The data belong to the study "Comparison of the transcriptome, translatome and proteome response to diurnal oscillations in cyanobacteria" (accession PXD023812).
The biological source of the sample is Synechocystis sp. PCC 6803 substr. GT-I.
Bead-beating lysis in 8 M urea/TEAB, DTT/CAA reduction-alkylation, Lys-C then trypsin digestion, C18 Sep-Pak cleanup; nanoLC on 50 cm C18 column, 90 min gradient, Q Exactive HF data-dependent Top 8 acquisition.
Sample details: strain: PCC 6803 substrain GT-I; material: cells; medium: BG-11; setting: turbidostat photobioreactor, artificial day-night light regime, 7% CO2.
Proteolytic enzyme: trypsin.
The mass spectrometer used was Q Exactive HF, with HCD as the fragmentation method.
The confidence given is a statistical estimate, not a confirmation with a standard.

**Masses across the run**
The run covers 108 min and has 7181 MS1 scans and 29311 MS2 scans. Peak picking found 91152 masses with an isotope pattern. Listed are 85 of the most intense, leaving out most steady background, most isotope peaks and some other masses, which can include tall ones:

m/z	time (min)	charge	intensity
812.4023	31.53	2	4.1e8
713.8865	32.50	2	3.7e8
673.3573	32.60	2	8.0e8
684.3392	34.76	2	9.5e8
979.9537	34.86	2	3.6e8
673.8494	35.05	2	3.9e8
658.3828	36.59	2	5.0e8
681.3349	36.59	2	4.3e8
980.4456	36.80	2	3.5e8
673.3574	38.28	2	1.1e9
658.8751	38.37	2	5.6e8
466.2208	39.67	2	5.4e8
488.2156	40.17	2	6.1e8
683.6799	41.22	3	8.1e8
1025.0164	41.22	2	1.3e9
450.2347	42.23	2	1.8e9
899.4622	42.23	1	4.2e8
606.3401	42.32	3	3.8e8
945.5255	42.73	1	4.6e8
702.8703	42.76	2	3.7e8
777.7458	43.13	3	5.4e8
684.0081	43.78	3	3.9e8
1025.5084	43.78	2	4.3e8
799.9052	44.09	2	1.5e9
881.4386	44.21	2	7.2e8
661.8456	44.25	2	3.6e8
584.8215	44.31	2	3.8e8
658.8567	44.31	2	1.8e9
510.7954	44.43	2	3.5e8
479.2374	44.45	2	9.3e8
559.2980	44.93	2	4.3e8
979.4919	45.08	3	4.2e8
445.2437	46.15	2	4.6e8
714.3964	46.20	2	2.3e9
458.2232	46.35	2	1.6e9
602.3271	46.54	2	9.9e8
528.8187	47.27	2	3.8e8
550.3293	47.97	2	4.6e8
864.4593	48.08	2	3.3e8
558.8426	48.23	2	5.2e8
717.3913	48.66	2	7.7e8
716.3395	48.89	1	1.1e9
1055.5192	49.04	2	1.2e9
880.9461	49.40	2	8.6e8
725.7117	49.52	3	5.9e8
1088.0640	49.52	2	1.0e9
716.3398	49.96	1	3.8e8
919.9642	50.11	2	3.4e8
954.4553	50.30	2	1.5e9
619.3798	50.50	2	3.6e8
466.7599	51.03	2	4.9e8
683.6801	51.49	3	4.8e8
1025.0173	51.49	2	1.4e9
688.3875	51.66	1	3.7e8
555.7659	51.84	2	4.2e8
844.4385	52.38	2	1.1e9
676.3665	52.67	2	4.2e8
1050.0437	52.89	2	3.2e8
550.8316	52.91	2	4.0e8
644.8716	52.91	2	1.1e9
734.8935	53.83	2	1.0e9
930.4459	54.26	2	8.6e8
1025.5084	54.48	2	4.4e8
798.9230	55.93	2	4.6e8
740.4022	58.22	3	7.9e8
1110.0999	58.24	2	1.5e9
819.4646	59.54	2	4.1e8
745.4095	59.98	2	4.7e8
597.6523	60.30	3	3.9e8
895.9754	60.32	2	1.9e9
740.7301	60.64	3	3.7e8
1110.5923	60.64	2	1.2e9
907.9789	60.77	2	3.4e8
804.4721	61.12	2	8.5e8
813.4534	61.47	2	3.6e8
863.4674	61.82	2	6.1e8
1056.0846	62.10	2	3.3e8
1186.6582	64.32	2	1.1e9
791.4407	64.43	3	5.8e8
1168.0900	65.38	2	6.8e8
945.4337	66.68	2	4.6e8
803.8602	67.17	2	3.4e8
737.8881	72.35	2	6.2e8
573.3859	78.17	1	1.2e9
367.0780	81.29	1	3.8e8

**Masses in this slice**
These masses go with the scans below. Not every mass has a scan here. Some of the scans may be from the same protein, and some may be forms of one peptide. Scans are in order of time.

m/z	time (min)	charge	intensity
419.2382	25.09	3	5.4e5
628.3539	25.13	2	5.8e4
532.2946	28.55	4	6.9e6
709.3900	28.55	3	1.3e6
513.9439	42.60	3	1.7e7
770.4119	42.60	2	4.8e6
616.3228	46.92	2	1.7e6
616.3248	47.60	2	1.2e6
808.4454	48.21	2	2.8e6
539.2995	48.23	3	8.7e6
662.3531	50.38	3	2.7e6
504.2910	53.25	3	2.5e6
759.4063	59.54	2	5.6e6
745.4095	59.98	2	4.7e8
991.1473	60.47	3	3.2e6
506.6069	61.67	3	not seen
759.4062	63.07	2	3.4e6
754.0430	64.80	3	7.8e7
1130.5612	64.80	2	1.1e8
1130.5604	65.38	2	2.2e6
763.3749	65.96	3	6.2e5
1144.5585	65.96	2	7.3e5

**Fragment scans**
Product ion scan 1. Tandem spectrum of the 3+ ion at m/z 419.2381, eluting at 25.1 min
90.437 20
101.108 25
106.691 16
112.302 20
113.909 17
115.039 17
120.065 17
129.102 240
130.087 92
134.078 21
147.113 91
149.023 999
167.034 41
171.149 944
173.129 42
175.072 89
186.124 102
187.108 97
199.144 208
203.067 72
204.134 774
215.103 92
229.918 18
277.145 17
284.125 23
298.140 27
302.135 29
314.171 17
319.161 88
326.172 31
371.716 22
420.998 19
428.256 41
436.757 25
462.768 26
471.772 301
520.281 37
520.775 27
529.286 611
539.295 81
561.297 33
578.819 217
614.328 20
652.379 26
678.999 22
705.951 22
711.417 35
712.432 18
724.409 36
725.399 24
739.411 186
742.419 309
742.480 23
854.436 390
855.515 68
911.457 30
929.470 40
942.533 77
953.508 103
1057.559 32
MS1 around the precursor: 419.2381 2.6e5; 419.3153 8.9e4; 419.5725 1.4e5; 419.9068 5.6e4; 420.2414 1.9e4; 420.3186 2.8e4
Top hit: VVDSLGRPIDGK, 0.99
Source protein: ATP synthase subunit alpha (atpA, P27179)
Explained peaks:
y1	147.11
y2	204.13
y3	319.16
y7	742.42
y7^2+	371.72
y8^2+	428.26
y9	942.53
y9^2+	471.77
y10	1057.56
y10^2+	529.29
y11^2+	578.82
b2	199.14
b3	314.17
y1-H2O	129.10
y1-NH3	130.09
y2-H2O	186.12
y2-NH3	187.11
y3-NH3	302.14
y7-H2O	724.41
y7-NH3	725.40
y9-H2O^2+	462.77
y10-H2O^2+	520.28
y10-NH3^2+	520.78
a2	171.15
internal DS-CO	175.07
internal DS	203.07
internal VD	215.10
internal PID	326.17
immonium K	101.11

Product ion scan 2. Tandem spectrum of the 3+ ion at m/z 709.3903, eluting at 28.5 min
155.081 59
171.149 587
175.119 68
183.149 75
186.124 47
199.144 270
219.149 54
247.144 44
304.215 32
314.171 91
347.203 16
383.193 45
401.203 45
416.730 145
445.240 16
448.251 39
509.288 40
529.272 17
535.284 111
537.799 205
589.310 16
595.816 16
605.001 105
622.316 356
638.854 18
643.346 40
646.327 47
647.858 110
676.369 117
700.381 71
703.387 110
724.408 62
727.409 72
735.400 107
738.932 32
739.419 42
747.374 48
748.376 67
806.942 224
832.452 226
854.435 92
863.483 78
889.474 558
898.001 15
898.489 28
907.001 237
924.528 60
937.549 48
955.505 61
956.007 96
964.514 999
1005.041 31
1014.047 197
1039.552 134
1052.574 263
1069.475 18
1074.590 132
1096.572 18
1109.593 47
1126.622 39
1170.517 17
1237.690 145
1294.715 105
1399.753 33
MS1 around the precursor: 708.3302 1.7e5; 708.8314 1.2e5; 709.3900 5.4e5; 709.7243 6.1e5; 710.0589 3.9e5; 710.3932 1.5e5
Compared with scan 1, the neutral mass is about 870.46 Da heavier. Recurring here: that scan's b2 and b3. Moved by the same mass, divided by the ion's charge: scan 1's y2 to 1074.59 (y11 here), y7^2+ to 806.94 (y16^2+ here), y8^2+ to 863.48 (y17^2+ here), y9^2+ to 907.00 (y18^2+ here), y10^2+ to 964.51 (y19^2+ here).
Top hit: VVDSLGRPIDGKGPISSTATR, 0.99
Source protein: ATP synthase subunit alpha (atpA, P27179)
Explained peaks:
y1	175.12
y3	347.20
y4	448.25
y5	535.28
y6	622.32
y7	735.40
y8	832.45
y8^2+	416.73
y9	889.47
y9^2+	445.24
y10^2+	509.29
y11	1074.59
y11^2+	537.80
y14	1399.75
y14^2+	700.38
y16^2+	806.94
y17^2+	863.48
y18^2+	907.00
y18^3+	605.00
y19^2+	964.51
y20^2+	1014.05
y20^3+	676.37
b2	199.14
b3	314.17
b4	401.20
b7	727.41
b9	937.55
b10	1052.57
b11	1109.59
b12	1237.69
b13	1294.72
b13^2+	647.86
y13-NH3^2+	643.35
y18-H2O^2+	898.00
y18-NH3^2+	898.49
y19-H2O^2+	955.51
y19-NH3^2+	956.01
y20-H2O^2+	1005.04
b4-H2O	383.19
b13-H2O^2+	638.85
a2	171.15
p-H2O^3+	703.39
internal GP	155.08
internal GK	186.12

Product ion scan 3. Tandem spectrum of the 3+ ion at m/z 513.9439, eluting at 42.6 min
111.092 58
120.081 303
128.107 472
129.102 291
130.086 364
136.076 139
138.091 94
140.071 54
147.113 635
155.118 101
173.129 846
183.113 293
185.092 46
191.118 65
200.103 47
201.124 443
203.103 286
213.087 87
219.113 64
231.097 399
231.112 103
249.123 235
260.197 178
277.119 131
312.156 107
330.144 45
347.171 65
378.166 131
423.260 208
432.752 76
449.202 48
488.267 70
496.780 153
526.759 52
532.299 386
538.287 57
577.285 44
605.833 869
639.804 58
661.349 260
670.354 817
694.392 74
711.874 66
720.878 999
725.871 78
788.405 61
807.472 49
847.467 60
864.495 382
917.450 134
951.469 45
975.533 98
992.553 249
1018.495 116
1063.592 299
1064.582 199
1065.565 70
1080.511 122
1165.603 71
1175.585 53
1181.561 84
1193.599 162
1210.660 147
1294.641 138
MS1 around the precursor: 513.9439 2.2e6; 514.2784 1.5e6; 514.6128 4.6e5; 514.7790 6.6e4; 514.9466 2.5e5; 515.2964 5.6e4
Top hit: VTEFAQGLRDYLK, 0.99
Source protein: ATP synthase subunit alpha (atpA, P27179)
Explained peaks:
y1	147.11
y2	260.20
y3	423.26
y4	538.29
y5	694.39
y6	807.47
y7	864.50
y7^2+	432.75
y8	992.55
y8^2+	496.78
y9	1063.59
y9^2+	532.30
y10	1210.66
y10^2+	605.83
y11^2+	670.35
y12^2+	720.88
b2	201.12
y1-H2O	129.10
y1-NH3	130.09
y7-NH3	847.47
y8-NH3	975.53
y8-NH3^2+	488.27
y11-H2O^2+	661.35
y12-H2O^2+	711.87
b2-H2O	183.11
b3-H2O	312.16
a2	173.13
internal FA-CO	191.12
internal AQ	200.10
internal TE-CO	203.10
internal TE-H2O	213.09
internal FA	219.11
internal TE	231.10
internal EF-CO	249.12
internal EF	277.12
internal FAQ	347.17
internal TEF	378.17
internal TEFA	449.20
immonium F	120.08
immonium Y	136.08

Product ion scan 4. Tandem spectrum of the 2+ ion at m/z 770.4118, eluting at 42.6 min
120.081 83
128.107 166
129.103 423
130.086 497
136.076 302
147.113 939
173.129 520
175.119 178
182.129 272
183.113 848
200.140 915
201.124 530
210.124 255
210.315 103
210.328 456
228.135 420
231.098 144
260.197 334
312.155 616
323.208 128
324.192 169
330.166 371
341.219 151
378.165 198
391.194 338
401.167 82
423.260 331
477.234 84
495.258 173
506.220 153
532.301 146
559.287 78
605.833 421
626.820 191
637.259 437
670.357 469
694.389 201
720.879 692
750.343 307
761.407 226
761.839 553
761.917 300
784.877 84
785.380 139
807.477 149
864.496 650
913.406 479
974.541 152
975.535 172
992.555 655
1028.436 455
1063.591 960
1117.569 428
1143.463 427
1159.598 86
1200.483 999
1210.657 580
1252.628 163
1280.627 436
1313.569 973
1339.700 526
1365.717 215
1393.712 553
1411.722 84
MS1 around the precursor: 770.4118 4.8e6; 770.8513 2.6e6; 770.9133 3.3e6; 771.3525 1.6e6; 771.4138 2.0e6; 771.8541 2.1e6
The same neutral mass as scan 3, in a different charge state and at about the same time. Recurring here: that scan's y7, y8, y9, y9^2+, y10, y10^2+, y11^2+ and y12^2+.
Top hit: VTEFAQGLRDYLK, 0.99
Source protein: ATP synthase subunit alpha (atpA, P27179)
Explained peaks:
y1	147.11
y2	260.20
y3	423.26
y5	694.39
y6	807.48
y7	864.50
y8	992.56
y9	1063.59
y9^2+	532.30
y10	1210.66
y10^2+	605.83
y11	1339.70
y11^2+	670.36
y12^2+	720.88
b2	201.12
b3	330.17
b4	477.23
b10	1117.57
b10^2+	559.29
b11	1280.63
b12	1393.71
y1-H2O	129.10
y1-NH3	130.09
y8-H2O	974.54
y8-NH3	975.54
b2-H2O	183.11
b3-H2O	312.16
a2	173.13
a11	1252.63
a12	1365.72
p-H2O^2+	761.41
internal TE	231.10
internal TEF	378.17
immonium F	120.08
immonium Y	136.08

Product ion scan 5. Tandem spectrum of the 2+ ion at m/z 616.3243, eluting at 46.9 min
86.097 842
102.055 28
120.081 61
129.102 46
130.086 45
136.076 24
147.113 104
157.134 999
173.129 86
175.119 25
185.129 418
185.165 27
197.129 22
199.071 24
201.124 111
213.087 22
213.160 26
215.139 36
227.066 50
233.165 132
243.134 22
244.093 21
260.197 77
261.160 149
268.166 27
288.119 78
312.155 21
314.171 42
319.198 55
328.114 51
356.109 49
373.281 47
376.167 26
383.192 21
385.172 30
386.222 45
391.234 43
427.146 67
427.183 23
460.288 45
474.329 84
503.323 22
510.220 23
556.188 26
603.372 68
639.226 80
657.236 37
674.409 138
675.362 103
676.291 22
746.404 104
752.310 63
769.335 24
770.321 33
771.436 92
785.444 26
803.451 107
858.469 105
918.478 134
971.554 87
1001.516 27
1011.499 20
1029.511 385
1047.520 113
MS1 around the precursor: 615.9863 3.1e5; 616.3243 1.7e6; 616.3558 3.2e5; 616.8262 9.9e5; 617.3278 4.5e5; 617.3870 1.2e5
Top hit: ALT(fo)DEAETLLK, 0.90
Source protein: ATP synthase subunit alpha (atpA, P27179)
Explained peaks:
y1	147.11
y2	260.20
y3	373.28
y4	474.33
y5	603.37
y6	674.41
y7	803.45
y8	918.48
y9	1047.52
b2	185.13
b3	314.17
y1-H2O	129.10
y1-NH3	130.09
y7-H2O	785.44
y9-H2O	1029.51
a2	157.13
internal TL-H2O	197.13
internal TL	215.14
internal LT(fo)	243.13
immonium L/I	86.10
immonium E	102.06

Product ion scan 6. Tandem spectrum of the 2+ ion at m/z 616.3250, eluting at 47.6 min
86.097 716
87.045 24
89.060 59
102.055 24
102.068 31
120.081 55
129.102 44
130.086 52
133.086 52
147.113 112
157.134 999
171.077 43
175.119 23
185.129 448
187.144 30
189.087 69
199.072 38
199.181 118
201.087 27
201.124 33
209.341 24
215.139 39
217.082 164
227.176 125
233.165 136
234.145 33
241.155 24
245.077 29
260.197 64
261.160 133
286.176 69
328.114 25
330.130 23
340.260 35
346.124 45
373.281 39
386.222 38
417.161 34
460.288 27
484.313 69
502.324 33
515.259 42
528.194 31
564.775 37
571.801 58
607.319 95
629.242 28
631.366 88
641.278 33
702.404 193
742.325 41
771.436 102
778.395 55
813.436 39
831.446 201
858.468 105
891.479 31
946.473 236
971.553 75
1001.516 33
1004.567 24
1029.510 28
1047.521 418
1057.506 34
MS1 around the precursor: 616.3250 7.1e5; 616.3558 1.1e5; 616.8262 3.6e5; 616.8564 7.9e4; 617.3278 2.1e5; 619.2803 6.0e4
The same precursor as scan 5. A modification may sit on another residue here, which would move the fragments between the two sites. Recurring here: scan 5's b2, y1, y2, y3 and y9.
Top hit: ALTDEAET(fo)LLK, 0.90
Source protein: ATP synthase subunit alpha (atpA, P27179)
Explained peaks:
y1	147.11
y2	260.20
y3	373.28
y4	502.32
y5	631.37
y6	702.40
y7	831.45
y8	946.47
y9	1047.52
b2	185.13
b3	286.18
y1-H2O	129.10
y1-NH3	130.09
y4-H2O	484.31
y7-H2O	813.44
y9-H2O	1029.51
y9-H2O^2+	515.26
y10-H2O^2+	571.80
a2	157.13
p-H2O^2+	607.32
internal LT-CO	187.14
internal TD-CO	189.09
internal TD-H2O	199.07
internal LL-CO	199.18
internal EA	201.09
internal LT	215.14
internal TD	217.08
internal LL	227.18
internal DE	245.08
internal TDE-H2O	328.11
internal EAE	330.13
internal TDE	346.12
internal TDEA	417.16
immonium L/I	86.10
immonium E	102.06

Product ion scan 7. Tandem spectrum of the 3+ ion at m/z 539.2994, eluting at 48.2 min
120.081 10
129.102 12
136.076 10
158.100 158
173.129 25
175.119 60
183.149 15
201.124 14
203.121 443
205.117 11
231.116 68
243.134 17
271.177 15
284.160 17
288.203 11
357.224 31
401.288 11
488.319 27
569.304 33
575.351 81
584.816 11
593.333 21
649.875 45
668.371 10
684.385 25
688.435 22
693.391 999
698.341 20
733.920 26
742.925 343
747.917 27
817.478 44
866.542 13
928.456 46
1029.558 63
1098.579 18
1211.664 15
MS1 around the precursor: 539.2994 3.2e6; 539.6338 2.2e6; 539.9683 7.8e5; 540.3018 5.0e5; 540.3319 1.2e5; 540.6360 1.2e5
Top hit: MVSIRPDEISSIIR, 0.99
Source protein: ATP synthase subunit alpha (atpA, P27179)
Explained peaks:
y1	175.12
y2	288.20
y3	401.29
y4	488.32
y5	575.35
y6	688.44
y7	817.48
y9	1029.56
y10^2+	593.33
y11^2+	649.88
y12^2+	693.39
y13^2+	742.93
b2	231.12
b6	684.39
b8	928.46
y2-NH3	271.18
y10-NH3^2+	584.82
y13-H2O^2+	733.92
a2	203.12
internal SI-CO	173.13
internal SI	201.12
internal EI	243.13
internal SIR	357.22

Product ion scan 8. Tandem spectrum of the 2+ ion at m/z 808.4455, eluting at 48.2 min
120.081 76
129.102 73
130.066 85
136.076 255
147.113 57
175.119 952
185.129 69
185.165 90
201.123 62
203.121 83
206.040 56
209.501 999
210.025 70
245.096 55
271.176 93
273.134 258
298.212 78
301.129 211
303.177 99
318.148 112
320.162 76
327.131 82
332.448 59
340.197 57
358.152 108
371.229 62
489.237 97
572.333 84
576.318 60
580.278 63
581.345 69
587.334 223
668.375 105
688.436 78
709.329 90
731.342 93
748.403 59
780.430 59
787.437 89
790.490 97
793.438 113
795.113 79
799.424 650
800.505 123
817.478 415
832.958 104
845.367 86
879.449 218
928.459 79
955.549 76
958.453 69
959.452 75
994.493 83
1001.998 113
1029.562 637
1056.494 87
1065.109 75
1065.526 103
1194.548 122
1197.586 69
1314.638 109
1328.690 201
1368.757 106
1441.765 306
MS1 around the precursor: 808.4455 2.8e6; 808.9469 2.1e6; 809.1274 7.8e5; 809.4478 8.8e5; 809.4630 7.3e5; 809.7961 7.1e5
Same neutral mass as scan 7, in a different charge state and at about the same time. The peaks in common include scan 7's b8, y1, y6, y7 and y9.
Top hit: MVSIRPDEISSIIR, 0.90
Source protein: ATP synthase subunit alpha (atpA, P27179)
Explained peaks:
y1	175.12
y6	688.44
y7	817.48
y9	1029.56
b3	318.15
b5	587.33
b8	928.46
b12	1328.69
b13	1441.77
y2-NH3	271.18
y12-NH3	1368.76
b11-H2O	1197.59
a2	203.12
internal SI	201.12

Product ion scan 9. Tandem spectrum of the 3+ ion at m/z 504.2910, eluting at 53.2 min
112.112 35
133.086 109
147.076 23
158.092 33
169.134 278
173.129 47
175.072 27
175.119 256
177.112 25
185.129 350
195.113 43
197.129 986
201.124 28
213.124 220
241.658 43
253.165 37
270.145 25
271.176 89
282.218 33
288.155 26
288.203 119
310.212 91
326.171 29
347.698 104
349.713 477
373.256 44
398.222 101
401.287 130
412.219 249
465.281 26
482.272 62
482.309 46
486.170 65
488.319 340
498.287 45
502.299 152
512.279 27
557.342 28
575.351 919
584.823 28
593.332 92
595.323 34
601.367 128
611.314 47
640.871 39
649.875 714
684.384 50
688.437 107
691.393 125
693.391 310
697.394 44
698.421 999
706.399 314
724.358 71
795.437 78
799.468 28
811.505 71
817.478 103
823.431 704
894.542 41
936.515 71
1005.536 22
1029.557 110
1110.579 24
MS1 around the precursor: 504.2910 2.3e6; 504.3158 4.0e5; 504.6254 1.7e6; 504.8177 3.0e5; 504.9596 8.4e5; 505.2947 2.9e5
Compared with scan 7, this peptide measures about 105.03 Da lighter. Shared peaks include that scan's y4, y5, y6, y7, y9, y10^2+, y11^2+ and y12^2+. Shifted by that mass: scan 7's b8 to 823.43 (b7 here).
Top hit: (+26)-VSIRPDEISSIIR, 0.80
Source protein: ATP synthase subunit alpha (atpA, P27179), if the peptide is right
Explained peaks:
y1	175.12
y2	288.20
y3	401.29
y4	488.32
y5	575.35
y6	688.44
y7	817.48
y9	1029.56
y10^2+	593.33
y11^2+	649.88
y12^2+	693.39
b2	213.12
b4	482.31
b4^2+	241.66
b6^2+	347.70
b7	823.43
b7^2+	412.22
b8	936.52
b9^2+	512.28
b10	1110.58
y1-NH3	158.09
y2-NH3	271.18
y5-H2O	557.34
y7-H2O	799.47
y10-NH3^2+	584.82
y11-H2O^2+	640.87
y12-H2O^2+	684.38
b2-H2O	195.11
b4-NH3	465.28
b9-H2O	1005.54
a2	185.13
a7	795.44
p-H2O^3+	498.29
internal SS-CO	147.08
internal SI-CO	173.13
internal SS	175.07
internal SI	201.12
internal ISS-H2O	270.15
internal ISS	288.16
internal IRPD	482.27

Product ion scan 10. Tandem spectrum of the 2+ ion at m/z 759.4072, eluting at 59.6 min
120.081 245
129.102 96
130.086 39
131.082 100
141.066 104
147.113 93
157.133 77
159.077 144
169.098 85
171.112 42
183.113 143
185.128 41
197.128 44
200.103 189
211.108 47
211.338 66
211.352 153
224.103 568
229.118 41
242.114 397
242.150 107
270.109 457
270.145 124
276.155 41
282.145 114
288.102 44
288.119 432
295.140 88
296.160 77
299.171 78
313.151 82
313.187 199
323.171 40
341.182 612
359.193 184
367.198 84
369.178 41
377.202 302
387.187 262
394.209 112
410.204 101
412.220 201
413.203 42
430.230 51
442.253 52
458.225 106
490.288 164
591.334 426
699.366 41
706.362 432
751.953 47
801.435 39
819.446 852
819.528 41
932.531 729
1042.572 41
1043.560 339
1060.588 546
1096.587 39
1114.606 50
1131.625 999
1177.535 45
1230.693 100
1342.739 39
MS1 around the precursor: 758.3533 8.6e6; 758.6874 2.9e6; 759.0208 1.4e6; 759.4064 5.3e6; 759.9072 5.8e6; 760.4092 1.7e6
Top hit: AST(fo)VAQIIDTLTEK, 0.90
Source protein: ATP synthase subunit alpha (atpA, P27179)
Explained peaks:
y1	147.11
y2	276.16
y3	377.20
y4	490.29
y5	591.33
y6	706.36
y7	819.45
y8	932.53
y9	1060.59
y10	1131.63
y11	1230.69
b2	159.08
b3	288.12
b4	387.19
b5	458.23
b7	699.37
y1-H2O	129.10
y1-NH3	130.09
y3-H2O	359.19
y7-H2O	801.44
y9-H2O	1042.57
y9-NH3	1043.56
y10-NH3	1114.61
b2-H2O	141.07
b3-H2O	270.11
b4-H2O	369.18
a2	131.08
a5	430.23
internal VA	171.11
internal AQ	200.10
internal T(fo)V-H2O	211.11
internal T(fo)V	229.12
internal QI	242.15
internal VAQ	299.17
internal AQI	313.19

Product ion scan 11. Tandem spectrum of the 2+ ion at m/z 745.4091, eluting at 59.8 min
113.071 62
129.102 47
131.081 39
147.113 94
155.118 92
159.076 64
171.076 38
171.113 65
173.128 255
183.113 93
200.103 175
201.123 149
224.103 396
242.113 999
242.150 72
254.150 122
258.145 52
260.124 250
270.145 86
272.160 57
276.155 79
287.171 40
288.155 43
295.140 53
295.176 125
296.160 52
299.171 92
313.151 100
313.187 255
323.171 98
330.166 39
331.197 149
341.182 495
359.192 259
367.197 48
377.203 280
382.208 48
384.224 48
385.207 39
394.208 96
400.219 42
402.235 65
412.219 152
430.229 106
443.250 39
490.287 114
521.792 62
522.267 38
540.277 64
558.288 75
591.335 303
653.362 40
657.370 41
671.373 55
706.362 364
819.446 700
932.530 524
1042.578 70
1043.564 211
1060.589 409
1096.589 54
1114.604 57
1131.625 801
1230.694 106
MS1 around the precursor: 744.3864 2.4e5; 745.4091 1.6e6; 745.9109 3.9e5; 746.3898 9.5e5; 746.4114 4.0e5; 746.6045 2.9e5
Relative to scan 10, this peptide measures about 28.00 Da lighter. The peaks in common include scan 10's y4, y5, y6, y7, y8, y9, y10 and y11. Shifted by that mass: that scan's b3 to 260.12, b4 to 359.19, b5 to 430.23, b7 to 671.37.
Top hit: ASTVAQIIDTLTEK, 0.99
Source protein: ATP synthase subunit alpha (atpA, P27179)
Explained peaks:
y1	147.11
y2	276.16
y3	377.20
y4	490.29
y5	591.34
y6	706.36
y7	819.45
y8	932.53
y9	1060.59
y10	1131.63
y11	1230.69
b2	159.08
b3	260.12
b4	359.19
b5	430.23
b6	558.29
b7	671.37
y1-H2O	129.10
y2-H2O	258.15
y9-H2O	1042.58
y9-NH3	1043.56
y9-H2O^2+	521.79
y10-NH3	1114.60
y12-H2O^2+	657.37
b3-H2O	242.11
b4-H2O	341.18
b5-H2O	412.22
b6-H2O	540.28
b7-H2O	653.36
b11-NH3	1096.59
a2	131.08
a4	331.20
a5	402.24
internal VA	171.11
internal TV-CO	173.13
internal TV-H2O	183.11
internal AQ	200.10
internal TV	201.12
internal QI	242.15
internal TVA-H2O	254.15
internal STV-H2O	270.15
internal TVA	272.16
internal STV	288.16
internal VAQ	299.17
internal AQI	313.19
internal IDT	330.17
internal TVAQ	400.22
internal IIDT	443.25

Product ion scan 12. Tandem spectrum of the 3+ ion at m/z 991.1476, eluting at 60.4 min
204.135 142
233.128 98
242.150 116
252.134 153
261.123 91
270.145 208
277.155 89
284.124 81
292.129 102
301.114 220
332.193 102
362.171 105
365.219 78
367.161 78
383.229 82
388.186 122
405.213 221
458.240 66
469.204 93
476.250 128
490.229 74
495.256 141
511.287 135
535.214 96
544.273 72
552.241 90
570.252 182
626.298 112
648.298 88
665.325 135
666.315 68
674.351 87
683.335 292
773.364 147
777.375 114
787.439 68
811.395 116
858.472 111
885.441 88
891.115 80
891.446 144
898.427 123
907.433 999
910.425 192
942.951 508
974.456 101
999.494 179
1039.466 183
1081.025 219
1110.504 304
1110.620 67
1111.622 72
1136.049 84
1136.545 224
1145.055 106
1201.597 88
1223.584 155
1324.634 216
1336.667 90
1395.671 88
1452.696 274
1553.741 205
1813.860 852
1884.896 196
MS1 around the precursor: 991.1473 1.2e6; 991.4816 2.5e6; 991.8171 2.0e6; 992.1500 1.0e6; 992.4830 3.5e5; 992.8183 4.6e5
Top hit: ANDPATLQYLAPYTGATLAEHFMYQGK, 0.99
Source protein: ATP synthase subunit alpha (atpA, P27179)
Explained peaks:
y2	204.14
y3	332.19
y4	495.26
y5	626.30
y6	773.36
y7	910.43
y8	1039.47
y9	1110.50
y10	1223.58
y11	1324.63
y12	1395.67
y13	1452.70
y14	1553.74
y14^2+	777.38
y16	1813.86
y16^2+	907.43
y17	1884.90
y17^2+	942.95
y18^2+	999.49
y19^2+	1081.03
y20^2+	1145.06
y21^2+	1201.60
y24^3+	891.12
b3	301.11
b5	469.20
b6	570.25
b7	683.34
b8	811.40
b9	974.46
y16-H2O^2+	898.43
y20-H2O^2+	1136.05
y20-NH3^2+	1136.55
b6-H2O	552.24
b7-H2O	665.33
b7-NH3	666.32
internal PY-CO	233.13
internal LQ	242.15
internal PAT-H2O	252.13
internal PY	261.12
internal PAT	270.15
internal YL	277.16
internal DPA	284.12
internal QY	292.13
internal PYT	362.17
internal PATL	383.23
internal LQY	405.21
internal QYLA	476.25
internal PYTGA	490.23
internal PATLQ	511.29
internal PATLQY	674.35
y24^3+ isotope	891.45

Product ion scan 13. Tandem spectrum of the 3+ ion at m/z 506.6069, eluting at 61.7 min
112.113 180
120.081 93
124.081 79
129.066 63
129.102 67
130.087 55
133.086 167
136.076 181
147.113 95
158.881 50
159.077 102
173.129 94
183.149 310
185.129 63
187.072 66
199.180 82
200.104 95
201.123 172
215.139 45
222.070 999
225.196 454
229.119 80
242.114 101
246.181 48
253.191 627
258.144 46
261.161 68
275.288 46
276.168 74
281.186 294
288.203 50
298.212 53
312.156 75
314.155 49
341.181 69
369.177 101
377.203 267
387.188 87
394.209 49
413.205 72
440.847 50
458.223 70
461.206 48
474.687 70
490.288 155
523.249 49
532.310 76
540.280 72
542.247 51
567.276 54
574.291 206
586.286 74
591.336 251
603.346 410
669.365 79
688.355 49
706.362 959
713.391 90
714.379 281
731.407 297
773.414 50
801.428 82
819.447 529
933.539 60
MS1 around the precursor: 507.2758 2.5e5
Top hit: AS(fo)TVAQIIDTLTEK, 0.40 or AST(fo)VAQIIDTLTEK, 0.20 or (fo)-ASTVAQIIDTLTEK, 0.15
The doubt is over which residue is modified.
Source protein: ATP synthase subunit alpha (atpA, P27179), if the peptide is right
Explained peaks (best match):
y1	147.11
y3	377.20
y4	490.29
y5	591.34
y6	706.36
y7	819.45
b2	187.07
b4	387.19
b5	458.22
b6	586.29
y1-H2O	129.10
y1-NH3	130.09
y2-H2O	258.14
y6-H2O	688.36
b4-H2O	369.18
a2	159.08

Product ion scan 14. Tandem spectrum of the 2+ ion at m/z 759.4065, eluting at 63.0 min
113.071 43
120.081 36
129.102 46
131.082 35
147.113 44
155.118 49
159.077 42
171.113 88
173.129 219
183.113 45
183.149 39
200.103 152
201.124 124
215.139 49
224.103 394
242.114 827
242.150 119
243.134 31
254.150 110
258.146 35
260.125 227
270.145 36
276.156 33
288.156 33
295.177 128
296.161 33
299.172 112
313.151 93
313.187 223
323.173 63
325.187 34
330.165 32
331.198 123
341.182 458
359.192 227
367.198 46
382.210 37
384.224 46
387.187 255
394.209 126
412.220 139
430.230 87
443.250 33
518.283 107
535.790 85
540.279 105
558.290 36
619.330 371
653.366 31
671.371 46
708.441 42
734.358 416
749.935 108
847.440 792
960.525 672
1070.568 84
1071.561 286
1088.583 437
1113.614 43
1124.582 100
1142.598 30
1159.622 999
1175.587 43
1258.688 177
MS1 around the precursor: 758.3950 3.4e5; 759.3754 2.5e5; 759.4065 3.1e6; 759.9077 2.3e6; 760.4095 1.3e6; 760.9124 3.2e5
The same precursor as scan 10, but 3 min later. A modification may sit on another residue here, which would move the fragments between the two sites. The peaks in common include scan 10's b2, y1 and y2.
Top hit: ASTVAQIIDTLT(fo)EK, 0.90
Source protein: ATP synthase subunit alpha (atpA, P27179)
Explained peaks:
y1	147.11
y2	276.16
y4	518.28
y5	619.33
y6	734.36
y7	847.44
y8	960.53
y9	1088.58
y10	1159.62
y11	1258.69
b2	159.08
b3	260.13
b4	359.19
b5	430.23
b6	558.29
b7	671.37
b11	1113.61
y1-H2O	129.10
y2-H2O	258.15
y3-H2O	387.19
y9-H2O	1070.57
y9-NH3	1071.56
y9-H2O^2+	535.79
y10-NH3	1142.60
b3-H2O	242.11
b4-H2O	341.18
b5-H2O	412.22
b6-H2O	540.28
b7-H2O	653.37
a2	131.08
a4	331.20
internal VA	171.11
internal TV-CO	173.13
internal TV-H2O	183.11
internal AQ	200.10
internal TV	201.12
internal TL	215.14
internal QI	242.15
internal LT(fo)	243.13
internal STV-H2O	270.15
internal STV	288.16
internal VAQ	299.17
internal AQI	313.19
internal IDT	330.17
internal IIDT	443.25

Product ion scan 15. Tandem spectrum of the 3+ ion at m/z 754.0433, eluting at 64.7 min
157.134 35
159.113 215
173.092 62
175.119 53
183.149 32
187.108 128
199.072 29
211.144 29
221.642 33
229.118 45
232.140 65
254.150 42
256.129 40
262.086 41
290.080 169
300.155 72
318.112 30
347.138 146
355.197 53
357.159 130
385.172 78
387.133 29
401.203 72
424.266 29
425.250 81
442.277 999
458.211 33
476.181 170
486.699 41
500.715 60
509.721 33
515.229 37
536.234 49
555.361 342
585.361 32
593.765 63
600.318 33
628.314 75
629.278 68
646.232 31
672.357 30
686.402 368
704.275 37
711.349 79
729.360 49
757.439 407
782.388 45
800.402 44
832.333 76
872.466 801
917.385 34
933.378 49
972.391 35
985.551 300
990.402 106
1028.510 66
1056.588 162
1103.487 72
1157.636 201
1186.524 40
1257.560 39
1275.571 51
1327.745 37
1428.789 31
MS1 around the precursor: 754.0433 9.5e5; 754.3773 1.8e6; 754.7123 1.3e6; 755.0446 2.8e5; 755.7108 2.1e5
Top hit: SVC(cam)EPMQTGITAIDAMIPIGR, 0.99
Source protein: ATP synthase subunit alpha (atpA, P27179)
Explained peaks:
y1	175.12
y2	232.14
y4	442.28
y4^2+	221.64
y5	555.36
y6	686.40
y7	757.44
y8	872.47
y9	985.55
y10	1056.59
y11	1157.64
y13	1327.75
y14	1428.79
b2	187.11
b3	347.14
b4	476.18
b6	704.28
b7	832.33
b8	933.38
b9	990.40
b10	1103.49
b12	1275.57
y4-H2O	424.27
y4-NH3	425.25
y19-H2O^2+	1028.51
b9-H2O	972.39
b11-H2O	1186.52
b12-H2O	1257.56
a2	159.11
internal TA	173.09
internal IP-CO	183.15
internal IP	211.14
internal ID	229.12
internal C(cam)E-CO	262.09
internal C(cam)E	290.08
internal AID	300.16
internal DAM	318.11
internal PMQ	357.16
internal C(cam)EP	387.13
internal TAID	401.20
internal PMQT	458.21
internal PMQTG	515.23
internal PMQTGI	628.31

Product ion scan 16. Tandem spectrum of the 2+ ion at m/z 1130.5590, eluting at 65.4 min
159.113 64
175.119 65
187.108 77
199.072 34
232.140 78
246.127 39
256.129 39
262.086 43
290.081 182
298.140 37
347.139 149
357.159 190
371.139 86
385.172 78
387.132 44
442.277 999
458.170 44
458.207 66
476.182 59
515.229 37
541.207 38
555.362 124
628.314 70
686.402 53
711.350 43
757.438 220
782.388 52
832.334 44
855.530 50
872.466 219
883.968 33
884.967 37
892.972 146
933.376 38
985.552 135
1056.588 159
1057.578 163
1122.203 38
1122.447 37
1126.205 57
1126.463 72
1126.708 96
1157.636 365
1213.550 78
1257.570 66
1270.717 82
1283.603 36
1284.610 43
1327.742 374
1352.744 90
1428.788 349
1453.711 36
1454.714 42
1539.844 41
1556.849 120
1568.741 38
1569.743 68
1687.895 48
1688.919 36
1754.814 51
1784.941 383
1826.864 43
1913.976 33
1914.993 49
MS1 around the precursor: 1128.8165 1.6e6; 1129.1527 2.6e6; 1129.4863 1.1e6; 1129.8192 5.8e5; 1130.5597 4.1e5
Same neutral mass as scan 15, in a different charge state. The peaks in common include that scan's y6, y7, y8, y9, y10, y11, y13 and y14.
Top hit: SVC(cam)EPMQTGITAIDAMIPIGR, 0.99
Source protein: ATP synthase subunit alpha (atpA, P27179)
Explained peaks:
y1	175.12
y2	232.14
y4	442.28
y5	555.36
y6	686.40
y7	757.44
y8	872.47
y9	985.55
y10	1056.59
y11	1157.64
y12	1270.72
y13	1327.74
y14	1428.79
y15	1556.85
y16	1687.90
y17	1784.94
y17^2+	892.97
y18	1913.98
b2	187.11
b3	347.14
b4	476.18
b7	832.33
b8	933.38
y17-H2O^2+	883.97
b4-H2O	458.17
b12-H2O	1257.57
a2	159.11
internal C(cam)E-CO	262.09
internal C(cam)E	290.08
internal PMQ	357.16
internal C(cam)EP	387.13
internal PMQT	458.21
internal PMQTG	515.23
internal PMQTGI	628.31
y18 isotope	1914.99

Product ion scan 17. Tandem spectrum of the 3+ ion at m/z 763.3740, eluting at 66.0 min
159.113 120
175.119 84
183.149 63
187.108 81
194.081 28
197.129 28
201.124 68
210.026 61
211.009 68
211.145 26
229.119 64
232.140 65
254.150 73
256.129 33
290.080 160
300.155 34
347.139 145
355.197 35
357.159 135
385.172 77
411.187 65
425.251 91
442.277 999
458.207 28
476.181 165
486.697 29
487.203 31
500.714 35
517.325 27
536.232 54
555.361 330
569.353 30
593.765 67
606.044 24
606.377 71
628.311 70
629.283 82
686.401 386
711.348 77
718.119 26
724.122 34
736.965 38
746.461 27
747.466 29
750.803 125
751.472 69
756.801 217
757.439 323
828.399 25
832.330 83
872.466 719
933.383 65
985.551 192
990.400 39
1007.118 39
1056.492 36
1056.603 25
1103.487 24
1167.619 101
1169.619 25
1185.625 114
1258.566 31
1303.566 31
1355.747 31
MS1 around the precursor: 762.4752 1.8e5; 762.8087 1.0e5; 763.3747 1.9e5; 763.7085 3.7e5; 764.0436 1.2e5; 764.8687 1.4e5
Compared with scan 15, this peptide measures about 27.99 Da heavier. Shared peaks include scan 15's y1, y2, y4, y5, y6, y7, y8 and y9. Shifted by that mass: scan 15's b12 to 1303.57, y11 to 1185.63, y13 to 1355.75.
Top hit: SVC(cam)EPMQTGIT(fo)AIDAMIPIGR, 0.90
Source protein: ATP synthase subunit alpha (atpA, P27179)
Explained peaks:
y1	175.12
y2	232.14
y4	442.28
y5	555.36
y6	686.40
y7	757.44
y8	872.47
y9	985.55
y11	1185.63
y13	1355.75
b2	187.11
b3	347.14
b4	476.18
b7	832.33
b8	933.38
b9	990.40
b10	1103.49
b12	1303.57
y4-NH3	425.25
y11-H2O	1167.62
a2	159.11
internal IP-CO	183.15
internal ID-CO	201.12
internal IP	211.15
internal ID	229.12
internal C(cam)E	290.08
internal GIT(fo)	300.16
internal PMQ	357.16
internal PMQT	458.21
internal PMQTGI	628.31

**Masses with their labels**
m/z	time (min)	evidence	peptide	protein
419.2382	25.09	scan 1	VVDSLGRPIDGK	atpA
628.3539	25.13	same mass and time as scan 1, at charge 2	VVDSLGRPIDGK	atpA
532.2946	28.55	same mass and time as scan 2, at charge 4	VVDSLGRPIDGKGPISSTATR	atpA
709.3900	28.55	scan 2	VVDSLGRPIDGKGPISSTATR	atpA
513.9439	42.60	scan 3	VTEFAQGLRDYLK	atpA
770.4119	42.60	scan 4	VTEFAQGLRDYLK	atpA
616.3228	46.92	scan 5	ALT(fo)DEAETLLK	atpA
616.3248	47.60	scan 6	ALTDEAET(fo)LLK	atpA
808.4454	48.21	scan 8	MVSIRPDEISSIIR	atpA
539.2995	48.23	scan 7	MVSIRPDEISSIIR	atpA
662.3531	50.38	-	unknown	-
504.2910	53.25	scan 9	(+26)-VSIRPDEISSIIR (uncertain)	atpA, if the peptide is right
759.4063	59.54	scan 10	AST(fo)VAQIIDTLTEK	atpA
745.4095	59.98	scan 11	ASTVAQIIDTLTEK	atpA
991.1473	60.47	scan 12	ANDPATLQYLAPYTGATLAEHFMYQGK	atpA
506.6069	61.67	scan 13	AS(fo)TVAQIIDTLTEK (only a guess)	atpA, if the peptide is right
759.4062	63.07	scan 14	ASTVAQIIDTLT(fo)EK	atpA
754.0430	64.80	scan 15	SVC(cam)EPMQTGITAIDAMIPIGR	atpA
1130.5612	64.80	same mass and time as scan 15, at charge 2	SVC(cam)EPMQTGITAIDAMIPIGR	atpA
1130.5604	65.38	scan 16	SVC(cam)EPMQTGITAIDAMIPIGR	atpA
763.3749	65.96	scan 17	SVC(cam)EPMQTGIT(fo)AIDAMIPIGR	atpA
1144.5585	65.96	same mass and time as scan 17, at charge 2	SVC(cam)EPMQTGIT(fo)AIDAMIPIGR	atpA

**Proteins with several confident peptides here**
- Scans 1, 2, 3, 4, 5, 6, 7, 8, 10, 11, 12, 14, 15, 16 and 17: 8 peptides of ATP synthase subunit alpha (atpA, P27179). These scans cover residues 1-14, 108-128, 142-162, 203-216, 229-255, 454-466 and 481-491 of its 503 residues. Scans 9 and 13 may belong here too.